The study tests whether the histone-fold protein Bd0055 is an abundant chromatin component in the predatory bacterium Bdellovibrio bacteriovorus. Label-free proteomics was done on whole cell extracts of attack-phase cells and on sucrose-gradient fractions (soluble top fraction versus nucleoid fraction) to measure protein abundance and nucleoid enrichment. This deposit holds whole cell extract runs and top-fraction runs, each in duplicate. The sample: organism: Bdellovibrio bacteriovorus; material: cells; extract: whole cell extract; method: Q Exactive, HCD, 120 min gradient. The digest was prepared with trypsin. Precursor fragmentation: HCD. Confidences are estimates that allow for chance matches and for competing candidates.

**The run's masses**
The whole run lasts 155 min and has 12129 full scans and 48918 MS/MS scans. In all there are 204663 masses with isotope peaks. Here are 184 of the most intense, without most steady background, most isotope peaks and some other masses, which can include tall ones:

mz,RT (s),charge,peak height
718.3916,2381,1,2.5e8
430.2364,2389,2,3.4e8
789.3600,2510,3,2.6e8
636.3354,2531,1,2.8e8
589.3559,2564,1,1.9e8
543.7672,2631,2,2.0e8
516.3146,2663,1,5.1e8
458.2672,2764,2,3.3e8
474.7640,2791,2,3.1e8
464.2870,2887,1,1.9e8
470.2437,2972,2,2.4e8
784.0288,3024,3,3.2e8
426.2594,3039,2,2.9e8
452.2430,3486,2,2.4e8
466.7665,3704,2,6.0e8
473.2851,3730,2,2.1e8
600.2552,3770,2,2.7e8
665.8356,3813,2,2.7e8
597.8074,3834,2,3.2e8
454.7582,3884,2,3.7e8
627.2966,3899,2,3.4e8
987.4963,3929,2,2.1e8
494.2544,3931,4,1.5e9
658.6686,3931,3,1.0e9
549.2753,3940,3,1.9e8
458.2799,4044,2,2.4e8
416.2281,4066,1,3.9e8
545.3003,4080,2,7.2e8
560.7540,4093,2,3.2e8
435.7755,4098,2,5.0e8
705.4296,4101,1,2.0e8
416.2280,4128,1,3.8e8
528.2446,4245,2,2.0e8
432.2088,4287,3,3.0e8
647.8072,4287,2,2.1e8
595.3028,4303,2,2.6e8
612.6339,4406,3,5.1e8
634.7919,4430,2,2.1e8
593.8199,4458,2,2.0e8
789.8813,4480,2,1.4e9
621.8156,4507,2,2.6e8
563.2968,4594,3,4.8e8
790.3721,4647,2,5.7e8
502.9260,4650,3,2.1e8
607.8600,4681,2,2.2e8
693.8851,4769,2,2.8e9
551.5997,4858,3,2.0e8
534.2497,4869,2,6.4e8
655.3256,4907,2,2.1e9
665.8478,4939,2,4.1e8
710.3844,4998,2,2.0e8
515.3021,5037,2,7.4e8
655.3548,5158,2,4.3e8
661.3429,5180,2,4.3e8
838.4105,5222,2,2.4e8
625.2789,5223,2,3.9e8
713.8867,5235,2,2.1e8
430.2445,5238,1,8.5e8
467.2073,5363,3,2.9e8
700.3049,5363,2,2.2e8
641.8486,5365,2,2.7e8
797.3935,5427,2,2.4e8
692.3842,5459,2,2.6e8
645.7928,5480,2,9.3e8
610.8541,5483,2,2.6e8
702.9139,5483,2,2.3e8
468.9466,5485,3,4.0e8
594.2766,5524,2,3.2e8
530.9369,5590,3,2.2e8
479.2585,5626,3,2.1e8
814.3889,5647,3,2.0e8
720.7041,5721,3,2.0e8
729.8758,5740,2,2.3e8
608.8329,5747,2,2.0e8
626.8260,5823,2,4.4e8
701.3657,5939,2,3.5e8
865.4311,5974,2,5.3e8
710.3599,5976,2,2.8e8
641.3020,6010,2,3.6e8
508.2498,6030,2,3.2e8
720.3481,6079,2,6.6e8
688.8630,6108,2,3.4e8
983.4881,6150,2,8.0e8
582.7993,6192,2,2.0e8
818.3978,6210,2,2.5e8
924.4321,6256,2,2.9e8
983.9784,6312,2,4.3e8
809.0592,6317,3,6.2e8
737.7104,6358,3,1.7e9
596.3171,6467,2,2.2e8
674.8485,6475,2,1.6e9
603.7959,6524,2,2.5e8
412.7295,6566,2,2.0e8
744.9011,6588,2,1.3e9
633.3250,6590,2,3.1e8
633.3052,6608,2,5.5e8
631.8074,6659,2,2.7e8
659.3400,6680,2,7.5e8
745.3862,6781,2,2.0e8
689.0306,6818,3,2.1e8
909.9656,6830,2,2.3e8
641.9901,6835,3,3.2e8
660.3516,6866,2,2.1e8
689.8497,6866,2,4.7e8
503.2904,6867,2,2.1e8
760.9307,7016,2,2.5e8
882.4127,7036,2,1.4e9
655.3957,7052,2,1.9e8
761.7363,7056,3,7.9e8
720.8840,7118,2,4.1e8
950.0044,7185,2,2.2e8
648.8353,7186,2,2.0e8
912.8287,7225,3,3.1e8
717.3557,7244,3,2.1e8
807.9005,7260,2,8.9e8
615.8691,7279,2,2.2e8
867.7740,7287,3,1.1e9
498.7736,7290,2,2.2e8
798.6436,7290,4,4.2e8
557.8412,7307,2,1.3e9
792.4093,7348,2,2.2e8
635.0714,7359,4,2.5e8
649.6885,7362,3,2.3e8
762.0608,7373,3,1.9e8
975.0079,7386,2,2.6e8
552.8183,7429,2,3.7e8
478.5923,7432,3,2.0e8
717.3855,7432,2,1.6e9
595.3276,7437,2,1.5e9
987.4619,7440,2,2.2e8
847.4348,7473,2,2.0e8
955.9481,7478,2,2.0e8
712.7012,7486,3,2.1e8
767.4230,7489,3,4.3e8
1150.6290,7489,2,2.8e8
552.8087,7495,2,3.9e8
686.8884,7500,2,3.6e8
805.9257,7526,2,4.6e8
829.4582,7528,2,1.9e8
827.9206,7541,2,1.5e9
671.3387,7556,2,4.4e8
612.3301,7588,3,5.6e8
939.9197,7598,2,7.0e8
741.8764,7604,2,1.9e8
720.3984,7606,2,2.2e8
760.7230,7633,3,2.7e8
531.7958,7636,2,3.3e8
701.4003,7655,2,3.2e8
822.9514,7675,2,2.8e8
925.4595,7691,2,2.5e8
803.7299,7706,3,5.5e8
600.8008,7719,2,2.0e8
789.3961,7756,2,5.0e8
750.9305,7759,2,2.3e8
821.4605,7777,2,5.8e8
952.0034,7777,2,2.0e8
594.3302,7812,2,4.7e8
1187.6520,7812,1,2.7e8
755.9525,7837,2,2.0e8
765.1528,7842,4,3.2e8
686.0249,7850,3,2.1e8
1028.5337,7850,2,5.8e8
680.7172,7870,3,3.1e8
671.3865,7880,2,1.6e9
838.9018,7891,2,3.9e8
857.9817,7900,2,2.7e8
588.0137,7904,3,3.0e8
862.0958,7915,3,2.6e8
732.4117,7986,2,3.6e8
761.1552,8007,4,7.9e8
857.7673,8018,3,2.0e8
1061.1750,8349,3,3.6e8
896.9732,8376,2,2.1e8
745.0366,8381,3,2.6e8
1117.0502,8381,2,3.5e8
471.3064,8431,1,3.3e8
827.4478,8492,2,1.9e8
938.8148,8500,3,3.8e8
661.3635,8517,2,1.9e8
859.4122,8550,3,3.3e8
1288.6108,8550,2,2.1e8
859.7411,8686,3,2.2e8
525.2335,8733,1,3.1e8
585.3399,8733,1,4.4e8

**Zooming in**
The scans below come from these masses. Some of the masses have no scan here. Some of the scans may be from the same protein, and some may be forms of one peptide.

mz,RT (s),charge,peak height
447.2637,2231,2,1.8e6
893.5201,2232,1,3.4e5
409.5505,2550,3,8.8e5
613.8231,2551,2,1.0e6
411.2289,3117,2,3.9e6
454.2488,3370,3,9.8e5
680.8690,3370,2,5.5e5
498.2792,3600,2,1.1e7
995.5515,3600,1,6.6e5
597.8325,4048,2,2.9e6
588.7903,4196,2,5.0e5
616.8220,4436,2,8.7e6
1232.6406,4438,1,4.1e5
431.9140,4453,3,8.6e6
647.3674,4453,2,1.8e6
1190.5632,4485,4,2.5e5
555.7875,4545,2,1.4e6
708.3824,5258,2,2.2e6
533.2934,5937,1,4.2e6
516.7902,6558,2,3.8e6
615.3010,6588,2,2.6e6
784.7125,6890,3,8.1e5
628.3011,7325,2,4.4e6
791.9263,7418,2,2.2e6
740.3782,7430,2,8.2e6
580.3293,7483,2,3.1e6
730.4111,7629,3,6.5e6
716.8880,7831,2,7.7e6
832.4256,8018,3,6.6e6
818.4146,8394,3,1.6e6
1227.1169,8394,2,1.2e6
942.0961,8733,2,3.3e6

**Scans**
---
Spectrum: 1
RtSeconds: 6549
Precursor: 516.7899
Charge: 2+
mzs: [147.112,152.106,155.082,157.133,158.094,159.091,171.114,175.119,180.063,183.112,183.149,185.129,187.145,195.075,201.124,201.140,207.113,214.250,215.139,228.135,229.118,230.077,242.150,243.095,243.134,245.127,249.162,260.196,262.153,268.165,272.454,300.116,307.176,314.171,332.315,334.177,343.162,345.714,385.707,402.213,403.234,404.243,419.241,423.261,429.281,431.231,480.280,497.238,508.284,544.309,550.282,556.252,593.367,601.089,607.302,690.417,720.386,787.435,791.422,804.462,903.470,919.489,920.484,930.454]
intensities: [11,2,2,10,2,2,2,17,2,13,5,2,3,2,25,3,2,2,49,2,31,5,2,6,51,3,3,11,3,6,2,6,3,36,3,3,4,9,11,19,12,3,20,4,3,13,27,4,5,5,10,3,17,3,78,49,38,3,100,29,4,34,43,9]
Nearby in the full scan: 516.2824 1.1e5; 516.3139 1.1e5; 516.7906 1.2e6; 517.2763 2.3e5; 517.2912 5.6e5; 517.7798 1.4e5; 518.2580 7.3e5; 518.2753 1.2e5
Fragment matches:
y1 +K: 147.112
y2 +L: 260.196
y3 +Y: 423.261
y4 +G: 480.280
y5 +L: 593.367
y6 +P: 690.417
y6^2+: 345.714
y7 +N: 804.462
y8 +D: 919.489
b2 +ID: 229.118
b3 +N: 343.162
y7-NH3: 787.435
a2: 201.124
internal PLG: 268.165
internal LGY: 334.177
internal PLGY: 431.231
Shortlist:
#1 IDNPLGYLK: very strong
Source protein: Transcriptional regulator, LysR family (oxyR, Q6MJZ8)

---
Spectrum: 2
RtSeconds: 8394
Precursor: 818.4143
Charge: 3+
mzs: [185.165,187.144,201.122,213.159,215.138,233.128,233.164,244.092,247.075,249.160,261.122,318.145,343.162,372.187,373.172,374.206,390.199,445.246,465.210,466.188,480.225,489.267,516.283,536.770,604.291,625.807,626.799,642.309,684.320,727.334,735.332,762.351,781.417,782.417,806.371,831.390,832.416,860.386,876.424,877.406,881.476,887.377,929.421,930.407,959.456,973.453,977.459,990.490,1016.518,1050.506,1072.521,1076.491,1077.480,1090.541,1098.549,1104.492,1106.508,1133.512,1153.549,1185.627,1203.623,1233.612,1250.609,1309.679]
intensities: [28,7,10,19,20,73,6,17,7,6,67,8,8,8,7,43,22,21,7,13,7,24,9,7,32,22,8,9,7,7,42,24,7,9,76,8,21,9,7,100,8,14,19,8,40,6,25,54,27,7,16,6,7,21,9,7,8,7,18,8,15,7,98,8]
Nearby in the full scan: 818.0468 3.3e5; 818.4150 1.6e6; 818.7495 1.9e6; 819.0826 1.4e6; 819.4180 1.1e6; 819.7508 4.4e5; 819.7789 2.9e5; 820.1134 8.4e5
Fragment matches:
y3 +QDK: 390.199
y4 +V: 489.267
y5 +D: 604.291
y6 +M: 735.332
y7 +A: 806.371
y8 +A: 877.406
y9 +L: 990.490
y10 +Y: 1153.549
y11 +P: 1250.609
y11^2+: 625.807
b2 +LV: 213.159
b6: 642.309
b9 +SFT: 977.459
b10 +L: 1090.541
b11 +L: 1203.623
y3-H2O: 372.187
y3-NH3: 373.172
y8-NH3: 860.386
b10-H2O: 1072.521
a2: 185.165
internal TL-CO: 187.144
internal TL: 215.138
internal PY-CO: 233.128
internal DQ: 244.092
internal MD: 247.075
internal PY: 261.122
internal VDQ: 343.162
internal LPY: 374.206
internal PYLA: 445.246
internal PYLAA: 516.283
Shortlist:
#1 LVDQGESFTLLPYLAAMDVQDK: very strong
Source protein: Transcriptional regulator, LysR family (oxyR, Q6MJZ8)

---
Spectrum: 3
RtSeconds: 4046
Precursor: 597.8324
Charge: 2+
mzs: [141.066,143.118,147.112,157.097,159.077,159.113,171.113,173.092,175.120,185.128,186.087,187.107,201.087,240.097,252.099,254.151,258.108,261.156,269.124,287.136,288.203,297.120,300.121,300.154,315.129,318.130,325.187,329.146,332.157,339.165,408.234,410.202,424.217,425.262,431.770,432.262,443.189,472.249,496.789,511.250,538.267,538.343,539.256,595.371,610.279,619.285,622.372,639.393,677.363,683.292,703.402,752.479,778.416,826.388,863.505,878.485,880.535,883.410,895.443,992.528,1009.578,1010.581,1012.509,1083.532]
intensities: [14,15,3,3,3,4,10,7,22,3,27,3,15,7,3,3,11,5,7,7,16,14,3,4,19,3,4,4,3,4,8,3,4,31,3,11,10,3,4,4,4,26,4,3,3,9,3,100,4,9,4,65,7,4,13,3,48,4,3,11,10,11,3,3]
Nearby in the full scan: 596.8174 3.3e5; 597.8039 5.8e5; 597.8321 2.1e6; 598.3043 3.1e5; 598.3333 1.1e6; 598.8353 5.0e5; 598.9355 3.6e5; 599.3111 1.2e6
Fragment matches:
y1 +R: 175.120
y2 +L: 288.203
y3 +H: 425.262
y4 +I: 538.343
y5 +T: 639.393
y6 +I: 752.479
y7 +Q: 880.535
y8 +E: 1009.578
b3 +GGA: 186.087
b4 +E: 315.129
b5 +Q: 443.189
y3-NH3: 408.234
y5-NH3: 622.372
y7-NH3: 863.505
y7-H2O^2+: 431.770
y7-NH3^2+: 432.262
b4-H2O: 297.120
b6-H2O: 538.267
a4: 287.136
internal AE-CO: 173.092
internal AE: 201.087
internal EQ-H2O: 240.097
internal EQ: 258.108
internal AEQ: 329.146
y8 13C: 1010.581
Shortlist:
#1 GGAEQITIHLR: very strong
Source protein: Pyridoxine 5'-phosphate synthase (pdxJ, Q3V7R4)

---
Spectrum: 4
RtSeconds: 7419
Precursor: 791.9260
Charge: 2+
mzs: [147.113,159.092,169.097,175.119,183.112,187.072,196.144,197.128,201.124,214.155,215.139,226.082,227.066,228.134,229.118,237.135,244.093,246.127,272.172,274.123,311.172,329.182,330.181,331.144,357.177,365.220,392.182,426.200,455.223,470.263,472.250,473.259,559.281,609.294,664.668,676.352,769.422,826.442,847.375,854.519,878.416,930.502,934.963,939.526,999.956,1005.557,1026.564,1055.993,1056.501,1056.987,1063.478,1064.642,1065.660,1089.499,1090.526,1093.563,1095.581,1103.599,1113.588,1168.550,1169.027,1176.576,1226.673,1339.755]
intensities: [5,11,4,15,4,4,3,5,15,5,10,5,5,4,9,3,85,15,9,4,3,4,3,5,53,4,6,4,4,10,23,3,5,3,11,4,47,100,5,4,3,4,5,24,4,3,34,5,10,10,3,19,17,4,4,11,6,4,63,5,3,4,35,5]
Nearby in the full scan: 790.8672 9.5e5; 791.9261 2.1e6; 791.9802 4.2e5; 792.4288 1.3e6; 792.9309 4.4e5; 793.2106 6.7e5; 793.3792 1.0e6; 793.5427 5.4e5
Fragment matches:
y1 +R: 175.119
y4 +PAE: 472.250
y5 +S: 559.281
y7 +PL: 769.422
y8 +G: 826.442
y9 +L: 939.526
y10 +S: 1026.564
y11 +S: 1113.588
y12 +L: 1226.673
y13 +I: 1339.755
b2 +DQ: 244.093
b3 +I: 357.177
b4 +L: 470.263
y4-NH3: 455.223
y11-H2O: 1095.581
b2-H2O: 226.082
b2-NH3: 227.066
a3: 329.182
internal PA: 169.097
internal LS-H2O: 183.112
internal LS: 201.124
Shortlist:
#1 DQILSSLGPLSPAER: very strong
Source protein: Purine nucleoside phosphorylase (Bd3792, Q6MGX7)

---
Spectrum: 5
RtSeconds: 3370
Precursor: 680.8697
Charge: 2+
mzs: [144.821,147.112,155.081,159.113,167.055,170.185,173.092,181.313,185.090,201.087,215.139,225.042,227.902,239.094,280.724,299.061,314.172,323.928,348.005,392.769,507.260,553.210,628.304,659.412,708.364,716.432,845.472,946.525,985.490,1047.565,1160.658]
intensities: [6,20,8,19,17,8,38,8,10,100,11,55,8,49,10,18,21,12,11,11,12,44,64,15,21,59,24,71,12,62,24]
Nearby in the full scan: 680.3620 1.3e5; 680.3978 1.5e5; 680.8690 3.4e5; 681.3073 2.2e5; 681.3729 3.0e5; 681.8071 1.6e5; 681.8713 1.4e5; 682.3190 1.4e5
Fragment matches:
y1 +K: 147.112
y6: 659.412
y7 +G: 716.432
y8 +E: 845.472
y9 +T: 946.525
y10 +T: 1047.565
y11 +L: 1160.658
b2 +AE: 201.087
b3 +L: 314.172
a2: 173.092
internal LT: 215.139
Shortlist:
#1 AELTTEGGLDVKK: very strong
Source protein: Pyridoxine 5'-phosphate synthase (pdxJ, Q3V7R4)

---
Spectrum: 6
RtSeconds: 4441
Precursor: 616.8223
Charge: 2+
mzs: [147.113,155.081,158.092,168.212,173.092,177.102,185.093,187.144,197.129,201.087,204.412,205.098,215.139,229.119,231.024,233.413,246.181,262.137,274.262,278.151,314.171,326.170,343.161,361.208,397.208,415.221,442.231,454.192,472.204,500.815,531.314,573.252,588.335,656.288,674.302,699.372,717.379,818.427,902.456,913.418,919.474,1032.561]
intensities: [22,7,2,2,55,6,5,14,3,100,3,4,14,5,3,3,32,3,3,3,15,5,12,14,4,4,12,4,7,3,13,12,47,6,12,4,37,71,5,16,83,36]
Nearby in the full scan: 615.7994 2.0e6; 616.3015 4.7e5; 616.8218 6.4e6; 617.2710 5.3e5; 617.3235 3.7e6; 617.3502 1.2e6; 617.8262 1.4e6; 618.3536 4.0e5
Compared with scan 5, this peptide measures about 128.09 Da lighter. Recurring here: that scan's b2, b3 and y1. Moved by the same mass: that scan's y6 to 531.314 (y5 here), y7 to 588.335 (y6 here), y8 to 717.379 (y7 here), y9 to 818.427 (y8 here), y10 to 919.474 (y9 here).
Fragment matches:
y1 +K: 147.113
y2 +V: 246.181
y3 +D: 361.208
y5 +GL: 531.314
y6 +G: 588.335
y7 +E: 717.379
y8 +T: 818.427
y9 +T: 919.474
y10 +L: 1032.561
b2 +AE: 201.087
b3 +L: 314.171
b4 +T: 415.221
y7-H2O: 699.372
y9-NH3: 902.456
b4-H2O: 397.208
a2: 173.092
internal LT-CO: 187.144
internal LT-H2O: 197.129
internal LT: 215.139
internal LD: 229.119
internal GGLD: 343.161
Shortlist:
#1 AELTTEGGLDVK: very strong
Source protein: Pyridoxine 5'-phosphate synthase (pdxJ, Q3V7R4)

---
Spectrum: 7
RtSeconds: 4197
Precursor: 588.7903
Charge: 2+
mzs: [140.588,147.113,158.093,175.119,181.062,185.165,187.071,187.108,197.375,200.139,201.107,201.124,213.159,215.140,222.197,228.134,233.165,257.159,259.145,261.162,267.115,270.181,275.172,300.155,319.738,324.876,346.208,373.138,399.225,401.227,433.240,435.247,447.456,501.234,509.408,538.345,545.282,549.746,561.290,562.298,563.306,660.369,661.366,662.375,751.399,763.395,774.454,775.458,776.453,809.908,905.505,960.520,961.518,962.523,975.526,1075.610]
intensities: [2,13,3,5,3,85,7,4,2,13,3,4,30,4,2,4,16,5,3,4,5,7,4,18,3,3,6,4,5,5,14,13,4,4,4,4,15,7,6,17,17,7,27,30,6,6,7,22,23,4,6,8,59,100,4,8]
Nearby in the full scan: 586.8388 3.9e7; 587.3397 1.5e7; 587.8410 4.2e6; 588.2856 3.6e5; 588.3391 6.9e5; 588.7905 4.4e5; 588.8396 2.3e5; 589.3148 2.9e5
Fragment matches: -
Shortlist: no peptide assigned

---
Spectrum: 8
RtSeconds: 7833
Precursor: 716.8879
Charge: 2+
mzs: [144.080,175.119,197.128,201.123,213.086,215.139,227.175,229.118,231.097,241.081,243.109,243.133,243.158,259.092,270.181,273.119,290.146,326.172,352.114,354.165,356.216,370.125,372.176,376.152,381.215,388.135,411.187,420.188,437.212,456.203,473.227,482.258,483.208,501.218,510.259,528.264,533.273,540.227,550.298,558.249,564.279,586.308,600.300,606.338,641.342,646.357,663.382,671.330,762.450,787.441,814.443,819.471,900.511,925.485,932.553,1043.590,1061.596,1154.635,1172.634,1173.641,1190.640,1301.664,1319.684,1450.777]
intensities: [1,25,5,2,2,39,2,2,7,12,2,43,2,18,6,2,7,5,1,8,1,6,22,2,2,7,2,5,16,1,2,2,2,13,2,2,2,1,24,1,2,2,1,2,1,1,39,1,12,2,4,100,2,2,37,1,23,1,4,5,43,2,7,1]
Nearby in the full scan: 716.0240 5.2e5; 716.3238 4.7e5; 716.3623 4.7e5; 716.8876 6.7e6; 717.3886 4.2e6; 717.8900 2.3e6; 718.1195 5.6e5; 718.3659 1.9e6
Fragment matches:
y1 +R: 175.119
y2 +D: 290.146
y3 +F: 437.212
y4 +L: 550.298
y5 +I: 663.382
y6 +V: 762.450
y7 +G: 819.471
y8 +L: 932.553
y9 +E: 1061.596
y10 +E: 1190.640
y11 +E: 1319.684
b2 +LE: 243.133
b3 +E: 372.176
b4 +E: 501.218
b6 +LG: 671.330
y2-NH3: 273.119
y3-NH3: 420.188
y4-NH3: 533.273
y5-NH3: 646.357
y9-H2O: 1043.590
y10-H2O: 1172.634
y11-H2O: 1301.664
b3-H2O: 354.165
b4-H2O: 483.208
a2: 215.139
a4: 473.227
internal IL: 227.175
internal EE-CO: 231.097
internal EE-H2O: 241.081
internal EE: 259.092
internal LGV: 270.181
internal EEE-H2O: 370.125
internal EEE: 388.135
y10-H2O 13C: 1173.641
Shortlist:
#1 LEEELGVILFDR: very strong
Source protein: Transcriptional regulator, LysR family (oxyR, Q6MJZ8)

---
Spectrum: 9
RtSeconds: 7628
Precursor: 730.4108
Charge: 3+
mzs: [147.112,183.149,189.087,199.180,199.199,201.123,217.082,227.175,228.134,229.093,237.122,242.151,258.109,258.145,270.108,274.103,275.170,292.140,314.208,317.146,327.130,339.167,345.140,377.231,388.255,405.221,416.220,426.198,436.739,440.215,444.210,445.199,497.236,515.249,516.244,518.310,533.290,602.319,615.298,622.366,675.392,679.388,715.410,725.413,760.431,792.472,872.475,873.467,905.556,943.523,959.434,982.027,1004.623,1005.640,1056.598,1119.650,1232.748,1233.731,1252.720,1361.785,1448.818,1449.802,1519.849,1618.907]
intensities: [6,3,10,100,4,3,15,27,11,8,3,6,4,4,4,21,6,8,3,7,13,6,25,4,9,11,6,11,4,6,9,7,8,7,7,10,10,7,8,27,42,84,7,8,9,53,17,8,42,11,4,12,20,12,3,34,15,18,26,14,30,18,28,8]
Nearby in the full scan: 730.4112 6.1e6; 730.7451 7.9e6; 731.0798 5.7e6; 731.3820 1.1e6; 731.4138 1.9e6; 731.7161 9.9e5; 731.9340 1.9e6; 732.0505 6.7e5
Fragment matches:
y1 +K: 147.112
y2 +Q: 275.170
y3 +I: 388.255
y5 +PH: 622.366
y6 +G: 679.388
y7 +I: 792.472
y8 +I: 905.556
y9 +V: 1004.623
y10 +D: 1119.650
y12 +EL: 1361.785
y13 +S: 1448.818
y14 +A: 1519.849
y14^2+: 760.431
y15 +V: 1618.907
y19^2+: 982.027
b2 +LI: 227.175
b3 +S: 314.208
y2-NH3: 258.145
a2: 199.180
internal SE-CO: 189.087
internal IS: 201.123
internal SE: 217.082
internal GAV: 228.134
internal IQ: 242.151
internal EGA: 258.109
internal SEG: 274.103
internal GPH: 292.140
internal SEGA: 345.140
internal IGPH: 405.221
Shortlist:
#1 LISEGAVASELDVIIGPHIQK: very strong
Source protein: Purine nucleoside phosphorylase (Bd3792, Q6MGX7)

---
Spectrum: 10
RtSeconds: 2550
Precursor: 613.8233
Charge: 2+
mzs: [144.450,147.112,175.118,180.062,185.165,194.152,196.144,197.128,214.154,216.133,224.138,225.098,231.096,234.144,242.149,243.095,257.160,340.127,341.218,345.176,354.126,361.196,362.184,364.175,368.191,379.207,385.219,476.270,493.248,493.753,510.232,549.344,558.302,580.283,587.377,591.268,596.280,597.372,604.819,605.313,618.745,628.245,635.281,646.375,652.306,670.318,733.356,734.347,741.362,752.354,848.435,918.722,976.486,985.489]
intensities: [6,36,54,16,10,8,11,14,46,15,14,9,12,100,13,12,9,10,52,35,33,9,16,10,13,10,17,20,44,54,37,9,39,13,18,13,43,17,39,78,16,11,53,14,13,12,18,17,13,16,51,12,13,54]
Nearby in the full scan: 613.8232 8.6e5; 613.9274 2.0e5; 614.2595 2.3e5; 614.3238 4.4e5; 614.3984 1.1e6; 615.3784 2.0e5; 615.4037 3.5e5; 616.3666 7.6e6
Fragment matches:
y1 +K: 147.112
y2 +S: 234.144
y4 +IE: 476.270
y6 +AV: 646.375
y8 +SD: 848.435
y9 +H: 985.489
y9^2+: 493.248
b2 +QI: 242.149
b3 +H: 379.207
b6 +SDA: 652.306
y2-H2O: 216.133
y3-H2O: 345.176
b2-H2O: 224.138
b3-H2O: 361.196
b3-NH3: 362.184
b6-NH3: 635.281
b7-H2O: 733.356
b7-NH3: 734.347
a2: 214.154
parent-H2O^2+: 604.819
parent-NH3^2+: 605.313
internal HS: 225.098
y9^2+ 13C: 493.753
Shortlist:
#1 QIHSDAVIESK: very strong
Source protein: Purine nucleoside phosphorylase (Bd3792, Q6MGX7)

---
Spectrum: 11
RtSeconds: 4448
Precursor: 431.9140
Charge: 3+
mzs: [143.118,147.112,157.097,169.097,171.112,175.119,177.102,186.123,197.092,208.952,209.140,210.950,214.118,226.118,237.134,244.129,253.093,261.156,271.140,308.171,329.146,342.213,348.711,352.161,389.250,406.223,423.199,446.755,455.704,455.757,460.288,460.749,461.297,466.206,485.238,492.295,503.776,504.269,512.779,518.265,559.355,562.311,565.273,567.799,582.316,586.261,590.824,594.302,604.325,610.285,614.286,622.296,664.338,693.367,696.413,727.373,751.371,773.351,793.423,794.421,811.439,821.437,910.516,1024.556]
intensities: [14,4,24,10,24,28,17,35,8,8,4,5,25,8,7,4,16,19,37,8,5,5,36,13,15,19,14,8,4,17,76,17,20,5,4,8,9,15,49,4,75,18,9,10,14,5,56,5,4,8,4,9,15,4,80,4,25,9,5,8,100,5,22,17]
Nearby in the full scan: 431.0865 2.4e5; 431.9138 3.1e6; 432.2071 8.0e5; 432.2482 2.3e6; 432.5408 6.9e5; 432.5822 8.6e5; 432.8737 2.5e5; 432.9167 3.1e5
Fragment matches:
y1 +R: 175.119
y3 +TL: 389.250
y4 +A: 460.288
y5 +V: 559.355
y6 +H: 696.413
y6^2+: 348.711
y7 +D: 811.439
y7^2+: 406.223
y8 +V: 910.516
y8^2+: 455.757
y9 +N: 1024.556
y9^2+: 512.779
y10^2+ +V: 562.311
y11^2+ +G: 590.824
b2 +LG: 171.112
y3-H2O^2+: 186.123
y7-H2O: 793.423
y7-NH3: 794.421
y8-H2O^2+: 446.755
y9-NH3^2+: 504.269
y11-NH3^2+: 582.316
a2: 143.118
internal GV: 157.097
internal HV-CO: 209.140
internal VN: 214.118
internal HV: 237.134
internal DH: 253.093
internal GVN: 271.140
internal HVA: 308.171
internal NVD: 329.146
internal VDH: 352.161
internal DHVA: 423.199
internal NVDH: 466.206
Shortlist:
#1 LGVNVDHVATLR: very strong
Source protein: Pyridoxine 5'-phosphate synthase (pdxJ, Q3V7R4)

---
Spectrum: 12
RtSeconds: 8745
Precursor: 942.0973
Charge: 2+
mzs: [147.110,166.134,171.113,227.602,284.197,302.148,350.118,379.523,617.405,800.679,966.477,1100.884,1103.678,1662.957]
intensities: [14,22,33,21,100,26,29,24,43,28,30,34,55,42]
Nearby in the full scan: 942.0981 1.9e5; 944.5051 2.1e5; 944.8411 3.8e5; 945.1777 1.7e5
Fragment matches:
y1 +K: 147.110
y5: 617.405
y9: 1103.678
b2 +IG: 171.113
b3 +I: 284.197
Shortlist:
#1 IGIIPTLAPYLLPLFLK isolated at M+1: strong
Source protein: Transcriptional regulator, LysR family (oxyR, Q6MJZ8)

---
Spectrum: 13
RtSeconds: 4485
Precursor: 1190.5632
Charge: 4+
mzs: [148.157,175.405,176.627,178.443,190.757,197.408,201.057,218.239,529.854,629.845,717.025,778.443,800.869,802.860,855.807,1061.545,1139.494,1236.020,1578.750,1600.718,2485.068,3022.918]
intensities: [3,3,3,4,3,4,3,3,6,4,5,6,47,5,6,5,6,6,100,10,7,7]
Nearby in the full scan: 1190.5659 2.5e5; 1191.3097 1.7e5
Fragment matches: -
Shortlist: unassigned

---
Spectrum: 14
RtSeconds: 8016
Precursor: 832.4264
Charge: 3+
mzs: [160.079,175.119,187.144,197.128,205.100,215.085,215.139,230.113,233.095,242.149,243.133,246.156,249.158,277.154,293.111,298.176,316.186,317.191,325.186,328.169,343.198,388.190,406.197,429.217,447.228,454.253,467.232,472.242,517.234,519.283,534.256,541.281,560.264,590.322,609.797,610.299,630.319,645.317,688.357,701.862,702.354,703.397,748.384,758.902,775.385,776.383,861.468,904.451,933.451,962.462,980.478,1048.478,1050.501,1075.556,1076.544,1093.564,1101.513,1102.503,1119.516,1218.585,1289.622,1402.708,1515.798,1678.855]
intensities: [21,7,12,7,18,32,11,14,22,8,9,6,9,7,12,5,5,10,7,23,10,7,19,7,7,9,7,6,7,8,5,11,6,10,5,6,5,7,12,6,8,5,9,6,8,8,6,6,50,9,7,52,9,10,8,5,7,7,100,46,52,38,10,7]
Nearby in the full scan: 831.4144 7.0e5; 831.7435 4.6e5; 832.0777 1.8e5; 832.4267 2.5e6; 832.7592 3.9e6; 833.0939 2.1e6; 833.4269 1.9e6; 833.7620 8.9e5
Fragment matches:
y1 +R: 175.119
y2 +A: 246.156
y3 +A: 317.191
y4 +H: 454.253
y5 +S: 541.281
y7 +SF: 775.385
y7^2+: 388.190
y9 +TG: 933.451
y9^2+: 467.232
y10 +D: 1048.478
y11 +A: 1119.516
y11^2+: 560.264
y12 +V: 1218.585
y12^2+: 609.797
y13 +A: 1289.622
y13^2+: 645.317
y14 +L: 1402.708
y14^2+: 701.862
y15 +I: 1515.798
y16 +Y: 1678.855
y17^2+ +E: 904.451
y20^2+ +TQL: 1075.556
b2 +MT: 233.095
b4 +LT: 447.228
b8: 980.478
b9 +I: 1093.564
y11-H2O: 1101.513
y11-NH3: 1102.503
b2-H2O: 215.085
b3-H2O: 328.169
b4-H2O: 429.217
b8-H2O: 962.462
b9-NH3: 1076.544
a2: 205.100
internal TL-CO: 187.144
internal TL-H2O: 197.128
internal TL: 215.139
internal TQ: 230.113
internal QL: 242.149
internal LE: 243.133
internal YI-CO: 249.158
internal YI: 277.154
internal EY: 293.111
internal TLT-H2O: 298.176
internal TLT: 316.186
internal LTQ-H2O: 325.186
internal LTQ: 343.198
internal LEY: 406.197
internal TQLE: 472.242
internal LEYI: 519.283
internal QLEY: 534.256
y12^2+ 13C: 610.299
y7 13C: 776.383
Shortlist:
#1 MTLTQLEYILAVADTGSFSHAAR: very strong
Source protein: Transcriptional regulator, LysR family (oxyR, Q6MJZ8)

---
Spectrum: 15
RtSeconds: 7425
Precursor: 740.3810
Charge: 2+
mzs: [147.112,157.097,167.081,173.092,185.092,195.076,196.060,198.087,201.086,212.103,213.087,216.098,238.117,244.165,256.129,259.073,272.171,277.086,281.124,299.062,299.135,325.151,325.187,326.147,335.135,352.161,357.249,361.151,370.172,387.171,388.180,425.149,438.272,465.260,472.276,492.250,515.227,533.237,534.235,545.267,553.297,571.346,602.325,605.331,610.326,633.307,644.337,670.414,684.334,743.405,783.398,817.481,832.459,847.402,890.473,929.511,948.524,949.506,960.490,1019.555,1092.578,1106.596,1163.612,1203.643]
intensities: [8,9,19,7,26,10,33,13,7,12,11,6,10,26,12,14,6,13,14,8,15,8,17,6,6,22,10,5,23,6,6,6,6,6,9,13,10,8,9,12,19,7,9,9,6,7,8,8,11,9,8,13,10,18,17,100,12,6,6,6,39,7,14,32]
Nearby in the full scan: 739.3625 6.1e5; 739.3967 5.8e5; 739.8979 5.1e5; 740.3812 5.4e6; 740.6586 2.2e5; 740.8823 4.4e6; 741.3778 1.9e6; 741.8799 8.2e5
Fragment matches:
y1 +K: 147.112
y4 +DMV: 492.250
y5 +L: 605.331
y7 +NL: 832.459
y8 +P: 929.511
y8^2+: 465.260
y9 +Y: 1092.578
y10 +A: 1163.612
b3 +GGT: 216.098
b5 +TA: 388.180
b3-H2O: 198.087
b4-H2O: 299.135
b5-H2O: 370.172
b6-H2O: 533.237
internal PNL: 325.187
internal PNLL: 438.272
internal PNLLD: 553.297
internal PNLLDM: 684.334
Shortlist:
#1 GGTTAYPNLLDMVK: very strong
Source protein: Pyridoxine 5'-phosphate synthase (pdxJ, Q3V7R4)

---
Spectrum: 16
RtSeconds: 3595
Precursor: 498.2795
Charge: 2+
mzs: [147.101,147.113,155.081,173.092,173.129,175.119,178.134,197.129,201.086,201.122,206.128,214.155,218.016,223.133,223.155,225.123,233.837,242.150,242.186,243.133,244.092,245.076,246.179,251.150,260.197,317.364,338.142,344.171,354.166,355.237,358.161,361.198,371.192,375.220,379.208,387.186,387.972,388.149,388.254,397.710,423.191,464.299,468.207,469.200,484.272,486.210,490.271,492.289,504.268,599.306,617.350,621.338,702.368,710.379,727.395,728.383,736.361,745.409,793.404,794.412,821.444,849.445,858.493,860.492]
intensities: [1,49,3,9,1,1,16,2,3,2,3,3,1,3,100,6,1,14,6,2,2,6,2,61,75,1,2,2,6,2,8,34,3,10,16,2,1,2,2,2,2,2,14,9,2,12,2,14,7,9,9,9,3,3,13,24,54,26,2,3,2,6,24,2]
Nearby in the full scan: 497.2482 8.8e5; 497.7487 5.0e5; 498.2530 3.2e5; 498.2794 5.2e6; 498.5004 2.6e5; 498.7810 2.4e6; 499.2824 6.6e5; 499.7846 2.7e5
Fragment matches:
y1 +K: 147.113
y2 +L: 260.197
y3 +D: 375.220
y4 +E: 504.268
y5 +L: 617.350
y6 +Q: 745.409
y7 +I: 858.493
b2 +HI: 251.150
b3 +Q: 379.208
b4 +L: 492.289
b5 +E: 621.338
b6 +D: 736.361
b7 +L: 849.445
y2-H2O: 242.186
y6-H2O: 727.395
y6-NH3: 728.383
b3-H2O: 361.198
a2: 223.155
a4: 464.299
internal IQ-CO: 214.155
internal LE-H2O: 225.123
internal IQ: 242.150
internal LE: 243.133
internal ED: 245.076
internal LED: 358.161
internal QLE: 371.192
internal IQLE: 484.272
Shortlist:
#1 HIQLEDLK: very strong
Source protein: Pyridoxine 5'-phosphate synthase (pdxJ, Q3V7R4)

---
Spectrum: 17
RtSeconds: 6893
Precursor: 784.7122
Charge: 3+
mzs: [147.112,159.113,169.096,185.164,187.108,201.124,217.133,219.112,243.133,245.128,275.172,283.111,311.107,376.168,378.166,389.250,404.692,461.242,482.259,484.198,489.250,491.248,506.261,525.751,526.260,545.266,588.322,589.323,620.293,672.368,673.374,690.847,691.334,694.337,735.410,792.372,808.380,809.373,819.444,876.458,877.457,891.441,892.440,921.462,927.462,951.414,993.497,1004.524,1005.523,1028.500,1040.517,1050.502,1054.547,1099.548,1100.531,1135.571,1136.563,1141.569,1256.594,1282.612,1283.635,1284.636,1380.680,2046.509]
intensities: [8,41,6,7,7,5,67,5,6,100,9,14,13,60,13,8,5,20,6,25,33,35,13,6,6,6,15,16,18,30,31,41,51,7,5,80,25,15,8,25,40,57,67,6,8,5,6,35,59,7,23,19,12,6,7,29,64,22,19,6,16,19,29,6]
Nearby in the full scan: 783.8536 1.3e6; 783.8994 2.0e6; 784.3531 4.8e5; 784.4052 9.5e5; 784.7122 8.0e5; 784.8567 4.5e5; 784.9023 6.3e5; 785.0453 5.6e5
Fragment matches:
y1 +K: 147.112
y4 +TYA: 482.259
y8: 927.462
y9 +T: 1028.500
y10 +A: 1099.548
b4: 484.198
b6 +PL: 694.337
b7 +N: 808.380
b7^2+: 404.692
b8 +L: 921.462
b8^2+: 461.242
b9 +E: 1050.502
b9^2+: 525.751
y2-NH3: 201.124
Shortlist:
#1 HC[Carbamidomethyl]SVPLNLEMAATSQMVTYAK isolated at M+1: strong
Source protein: Pyridoxine 5'-phosphate synthase (pdxJ, Q3V7R4)

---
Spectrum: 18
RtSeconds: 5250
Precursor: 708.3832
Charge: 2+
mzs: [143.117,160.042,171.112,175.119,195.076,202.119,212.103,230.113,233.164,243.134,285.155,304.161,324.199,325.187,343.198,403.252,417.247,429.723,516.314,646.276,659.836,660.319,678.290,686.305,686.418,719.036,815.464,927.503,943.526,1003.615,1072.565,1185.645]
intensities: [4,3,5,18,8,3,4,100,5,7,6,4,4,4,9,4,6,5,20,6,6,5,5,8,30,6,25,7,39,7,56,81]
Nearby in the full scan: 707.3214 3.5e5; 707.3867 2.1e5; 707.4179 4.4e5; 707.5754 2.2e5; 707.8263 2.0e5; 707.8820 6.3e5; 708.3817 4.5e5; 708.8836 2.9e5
Fragment matches:
y1 +R: 175.119
y2 +E: 304.161
y3 +L: 417.247
y4 +V: 516.314
y6 +GI: 686.418
y7 +E: 815.464
y8 +Q: 943.526
y9 +E: 1072.565
y10 +L: 1185.645
b2 +TQ: 230.113
b3 +L: 343.198
b2-H2O: 212.103
b3-H2O: 325.187
a2: 202.119
internal GI-CO: 143.117
internal GI: 171.112
internal LE: 243.134
Shortlist:
#1 TQLEQEGIVLER isolated at M+1: very strong
Source protein: Purine nucleoside phosphorylase (Bd3792, Q6MGX7)

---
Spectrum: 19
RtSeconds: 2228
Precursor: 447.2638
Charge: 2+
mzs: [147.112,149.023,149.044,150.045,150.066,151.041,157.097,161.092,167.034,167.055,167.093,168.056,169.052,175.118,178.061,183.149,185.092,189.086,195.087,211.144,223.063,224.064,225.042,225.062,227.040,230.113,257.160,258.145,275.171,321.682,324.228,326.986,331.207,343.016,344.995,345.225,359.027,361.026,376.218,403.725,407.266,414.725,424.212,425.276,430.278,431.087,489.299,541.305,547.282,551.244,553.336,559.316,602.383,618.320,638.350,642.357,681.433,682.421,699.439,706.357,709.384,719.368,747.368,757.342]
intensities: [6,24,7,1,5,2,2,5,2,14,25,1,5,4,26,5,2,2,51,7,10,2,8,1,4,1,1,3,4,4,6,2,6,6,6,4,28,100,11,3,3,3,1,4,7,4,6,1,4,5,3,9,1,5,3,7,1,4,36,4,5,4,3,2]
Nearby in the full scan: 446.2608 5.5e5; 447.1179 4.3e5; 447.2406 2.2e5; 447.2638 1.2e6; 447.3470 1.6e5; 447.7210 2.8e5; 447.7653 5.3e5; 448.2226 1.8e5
Fragment matches:
y1 +K: 147.112
y2 +Q: 275.171
y3 +T: 376.218
y4 +L: 489.299
y5 +L: 602.383
y6 +P: 699.439
b2 +GH: 195.087
y2-H2O: 257.160
y2-NH3: 258.145
y6-H2O: 681.433
a2: 167.093
internal PLL: 324.228
internal PLLT: 425.276
internal PLLTQ: 553.336
Shortlist:
#1 GHPLLTQK: very strong
Source protein: Transcriptional regulator, LysR family (oxyR, Q6MJZ8)
Looks chimeric with: TSM[Oxidation]EVGVR, charge 2, m/z 447.72; its peaks: y1 175.118, b2 189.086, y3 331.207, y4 430.278, y5 559.316, y6 706.357

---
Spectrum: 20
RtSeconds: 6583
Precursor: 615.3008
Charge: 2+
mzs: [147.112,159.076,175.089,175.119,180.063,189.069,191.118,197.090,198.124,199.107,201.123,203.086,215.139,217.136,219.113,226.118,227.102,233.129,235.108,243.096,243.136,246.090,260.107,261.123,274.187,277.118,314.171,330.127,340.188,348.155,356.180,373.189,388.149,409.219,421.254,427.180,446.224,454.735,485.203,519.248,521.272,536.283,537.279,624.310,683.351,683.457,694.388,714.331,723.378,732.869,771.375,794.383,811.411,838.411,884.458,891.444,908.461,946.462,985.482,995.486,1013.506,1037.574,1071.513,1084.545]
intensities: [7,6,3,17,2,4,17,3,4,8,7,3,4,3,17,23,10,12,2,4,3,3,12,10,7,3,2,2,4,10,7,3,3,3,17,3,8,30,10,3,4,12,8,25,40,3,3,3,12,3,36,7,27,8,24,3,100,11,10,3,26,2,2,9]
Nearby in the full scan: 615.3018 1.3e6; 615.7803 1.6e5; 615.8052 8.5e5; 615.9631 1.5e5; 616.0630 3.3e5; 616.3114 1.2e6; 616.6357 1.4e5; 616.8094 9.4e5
Fragment matches:
y1 +R: 175.119
y2 +V: 274.187
y3 +F: 421.254
y4 +D: 536.283
y5 +F: 683.351
y6 +Q: 811.411
y7 +P: 908.461
y7^2+: 454.735
b2 +SA: 159.076
y6-NH3: 794.383
y7-NH3^2+: 446.224
internal PQ-CO: 198.124
internal PQ: 226.118
internal YP-CO: 233.129
internal AY: 235.108
internal YP: 261.123
internal PQF: 373.189
Shortlist:
#1 SAYPQFDFVR: very strong
Source protein: Purine nucleoside phosphorylase (Bd3792, Q6MGX7)

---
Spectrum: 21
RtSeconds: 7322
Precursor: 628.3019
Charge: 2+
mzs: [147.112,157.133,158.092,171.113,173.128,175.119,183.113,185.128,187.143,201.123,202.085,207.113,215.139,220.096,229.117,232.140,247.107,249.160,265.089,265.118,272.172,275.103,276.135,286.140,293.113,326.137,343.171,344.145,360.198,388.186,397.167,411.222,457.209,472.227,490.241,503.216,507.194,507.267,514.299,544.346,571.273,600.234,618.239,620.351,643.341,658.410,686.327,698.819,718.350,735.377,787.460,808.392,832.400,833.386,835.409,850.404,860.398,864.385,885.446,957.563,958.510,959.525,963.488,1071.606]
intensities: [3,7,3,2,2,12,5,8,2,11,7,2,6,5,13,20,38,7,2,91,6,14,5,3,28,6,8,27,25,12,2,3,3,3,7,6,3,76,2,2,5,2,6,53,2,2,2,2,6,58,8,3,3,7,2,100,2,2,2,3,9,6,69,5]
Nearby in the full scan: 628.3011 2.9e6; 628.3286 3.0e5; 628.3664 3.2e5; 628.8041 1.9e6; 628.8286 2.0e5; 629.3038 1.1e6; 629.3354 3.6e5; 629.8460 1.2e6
Fragment matches: -
Shortlist: none found

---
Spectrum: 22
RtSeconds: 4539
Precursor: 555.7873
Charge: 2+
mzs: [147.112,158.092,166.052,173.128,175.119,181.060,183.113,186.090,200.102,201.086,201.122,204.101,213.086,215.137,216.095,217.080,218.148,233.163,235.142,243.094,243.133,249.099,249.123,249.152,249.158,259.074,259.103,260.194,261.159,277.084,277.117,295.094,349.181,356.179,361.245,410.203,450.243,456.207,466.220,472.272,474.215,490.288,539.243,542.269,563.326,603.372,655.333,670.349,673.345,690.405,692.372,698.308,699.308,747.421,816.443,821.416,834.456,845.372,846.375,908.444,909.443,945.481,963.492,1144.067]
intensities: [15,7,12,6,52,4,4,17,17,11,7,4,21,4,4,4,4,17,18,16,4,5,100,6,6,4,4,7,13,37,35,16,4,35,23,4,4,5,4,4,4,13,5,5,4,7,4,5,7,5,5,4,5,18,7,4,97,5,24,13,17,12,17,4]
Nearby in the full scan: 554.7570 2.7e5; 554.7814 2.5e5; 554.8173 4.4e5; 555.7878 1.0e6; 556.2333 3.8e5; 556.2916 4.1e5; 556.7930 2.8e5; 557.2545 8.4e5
Fragment matches:
y1 +K: 147.112
y2 +L: 260.194
y3 +T: 361.245
y4 +E: 490.288
y5 +L: 603.372
y6 +S: 690.405
y7 +G: 747.421
y8 +S: 834.456
y9 +E: 963.492
b2 +FE: 277.117
y4-H2O: 472.272
y8-H2O: 816.443
y9-H2O: 945.481
b2-H2O: 259.103
a2: 249.123
internal SL-CO: 173.128
internal SL-H2O: 183.113
internal SL: 201.122
internal TL: 215.137
internal ES: 217.080
internal LE: 243.133
Shortlist:
#1 FESGSLETLK: very strong
Source protein: Transcriptional regulator, LysR family (oxyR, Q6MJZ8)

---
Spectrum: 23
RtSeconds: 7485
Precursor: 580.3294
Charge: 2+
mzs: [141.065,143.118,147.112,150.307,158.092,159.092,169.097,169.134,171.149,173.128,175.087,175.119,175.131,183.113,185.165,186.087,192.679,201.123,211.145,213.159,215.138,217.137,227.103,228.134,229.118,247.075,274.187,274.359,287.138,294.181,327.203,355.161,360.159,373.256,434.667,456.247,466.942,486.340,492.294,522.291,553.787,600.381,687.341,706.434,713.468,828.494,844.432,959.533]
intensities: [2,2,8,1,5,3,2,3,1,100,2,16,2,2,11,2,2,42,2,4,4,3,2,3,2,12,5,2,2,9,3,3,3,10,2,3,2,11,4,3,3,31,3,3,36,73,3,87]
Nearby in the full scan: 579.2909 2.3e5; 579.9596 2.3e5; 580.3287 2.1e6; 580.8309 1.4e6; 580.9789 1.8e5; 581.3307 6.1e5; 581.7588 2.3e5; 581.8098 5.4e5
Fragment matches:
y1 +R: 175.119
y2 +V: 274.187
y3 +V: 373.256
y4 +L: 486.340
y5 +N: 600.381
y6 +L: 713.468
y7 +D: 828.494
y8 +M: 959.533
b2 +SL: 201.123
y1-NH3: 158.092
b2-H2O: 183.113
a2: 173.128
internal LV-CO: 185.165
internal LV: 213.159
internal LN: 228.134
internal DL: 229.118
internal MD: 247.075
internal NLV: 327.203
internal LMD: 360.159
internal DLNL: 456.247
Shortlist:
#1 SLMDLNLVVR: very strong
Source protein: Purine nucleoside phosphorylase (Bd3792, Q6MGX7)

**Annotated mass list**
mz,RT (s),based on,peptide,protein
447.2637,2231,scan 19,GHPLLTQK,oxyR
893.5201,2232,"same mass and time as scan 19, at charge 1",GHPLLTQK,oxyR
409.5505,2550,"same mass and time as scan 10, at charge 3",QIHSDAVIESK,Purine nucleoside phosphorylase (Q6MGX7)
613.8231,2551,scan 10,QIHSDAVIESK,Purine nucleoside phosphorylase (Q6MGX7)
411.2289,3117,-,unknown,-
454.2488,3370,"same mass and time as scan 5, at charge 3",AELTTEGGLDVKK,pdxJ
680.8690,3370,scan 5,AELTTEGGLDVKK,pdxJ
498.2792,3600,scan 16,HIQLEDLK,pdxJ
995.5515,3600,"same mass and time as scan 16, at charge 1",HIQLEDLK,pdxJ
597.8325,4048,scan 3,GGAEQITIHLR,pdxJ
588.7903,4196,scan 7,unknown,-
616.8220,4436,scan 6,AELTTEGGLDVK,pdxJ
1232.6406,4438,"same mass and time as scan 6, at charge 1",AELTTEGGLDVK,pdxJ
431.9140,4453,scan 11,LGVNVDHVATLR,pdxJ
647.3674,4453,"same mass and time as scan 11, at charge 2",LGVNVDHVATLR,pdxJ
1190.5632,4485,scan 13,unknown,-
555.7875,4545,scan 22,FESGSLETLK,oxyR
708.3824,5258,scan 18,TQLEQEGIVLER isolated at M+1,Purine nucleoside phosphorylase (Q6MGX7)
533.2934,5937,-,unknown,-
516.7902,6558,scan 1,IDNPLGYLK,oxyR
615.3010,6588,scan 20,SAYPQFDFVR,Purine nucleoside phosphorylase (Q6MGX7)
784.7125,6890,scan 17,HC[Carbamidomethyl]SVPLNLEMAATSQMVTYAK isolated at M+1,pdxJ
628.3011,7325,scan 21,unknown,-
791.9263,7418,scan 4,DQILSSLGPLSPAER,Purine nucleoside phosphorylase (Q6MGX7)
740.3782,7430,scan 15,GGTTAYPNLLDMVK,pdxJ
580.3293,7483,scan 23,SLMDLNLVVR,Purine nucleoside phosphorylase (Q6MGX7)
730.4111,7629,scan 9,LISEGAVASELDVIIGPHIQK,Purine nucleoside phosphorylase (Q6MGX7)
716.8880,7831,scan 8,LEEELGVILFDR,oxyR
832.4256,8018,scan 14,MTLTQLEYILAVADTGSFSHAAR,oxyR
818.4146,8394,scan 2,LVDQGESFTLLPYLAAMDVQDK,oxyR
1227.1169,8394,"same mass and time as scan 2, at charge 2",LVDQGESFTLLPYLAAMDVQDK,oxyR
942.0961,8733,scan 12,IGIIPTLAPYLLPLFLK isolated at M+1,oxyR

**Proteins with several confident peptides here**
- Scans 1, 2, 8, 12, 14, 19 and 22: 7 peptides of Transcriptional regulator, LysR family (oxyR, Q6MJZ8). These scans cover residues 1-23, 39-50, 95-111, 172-179, 223-232, 234-255 and 310-318 of its 318 residues.
- Scans 3, 5, 6, 11, 15, 16 and 17: 7 peptides of Pyridoxine 5'-phosphate synthase (pdxJ, Q3V7R4). These scans cover residues 7-18, 22-35, 40-50, 55-62, 67-87 and 102-114 of its 241 residues.
- Scans 4, 9, 10, 18, 20 and 23: 6 peptides of Purine nucleoside phosphorylase (Bd3792, Q6MGX7). These scans cover residues 33-42, 45-55, 119-139, 150-164 and 176-197 of its 232 residues.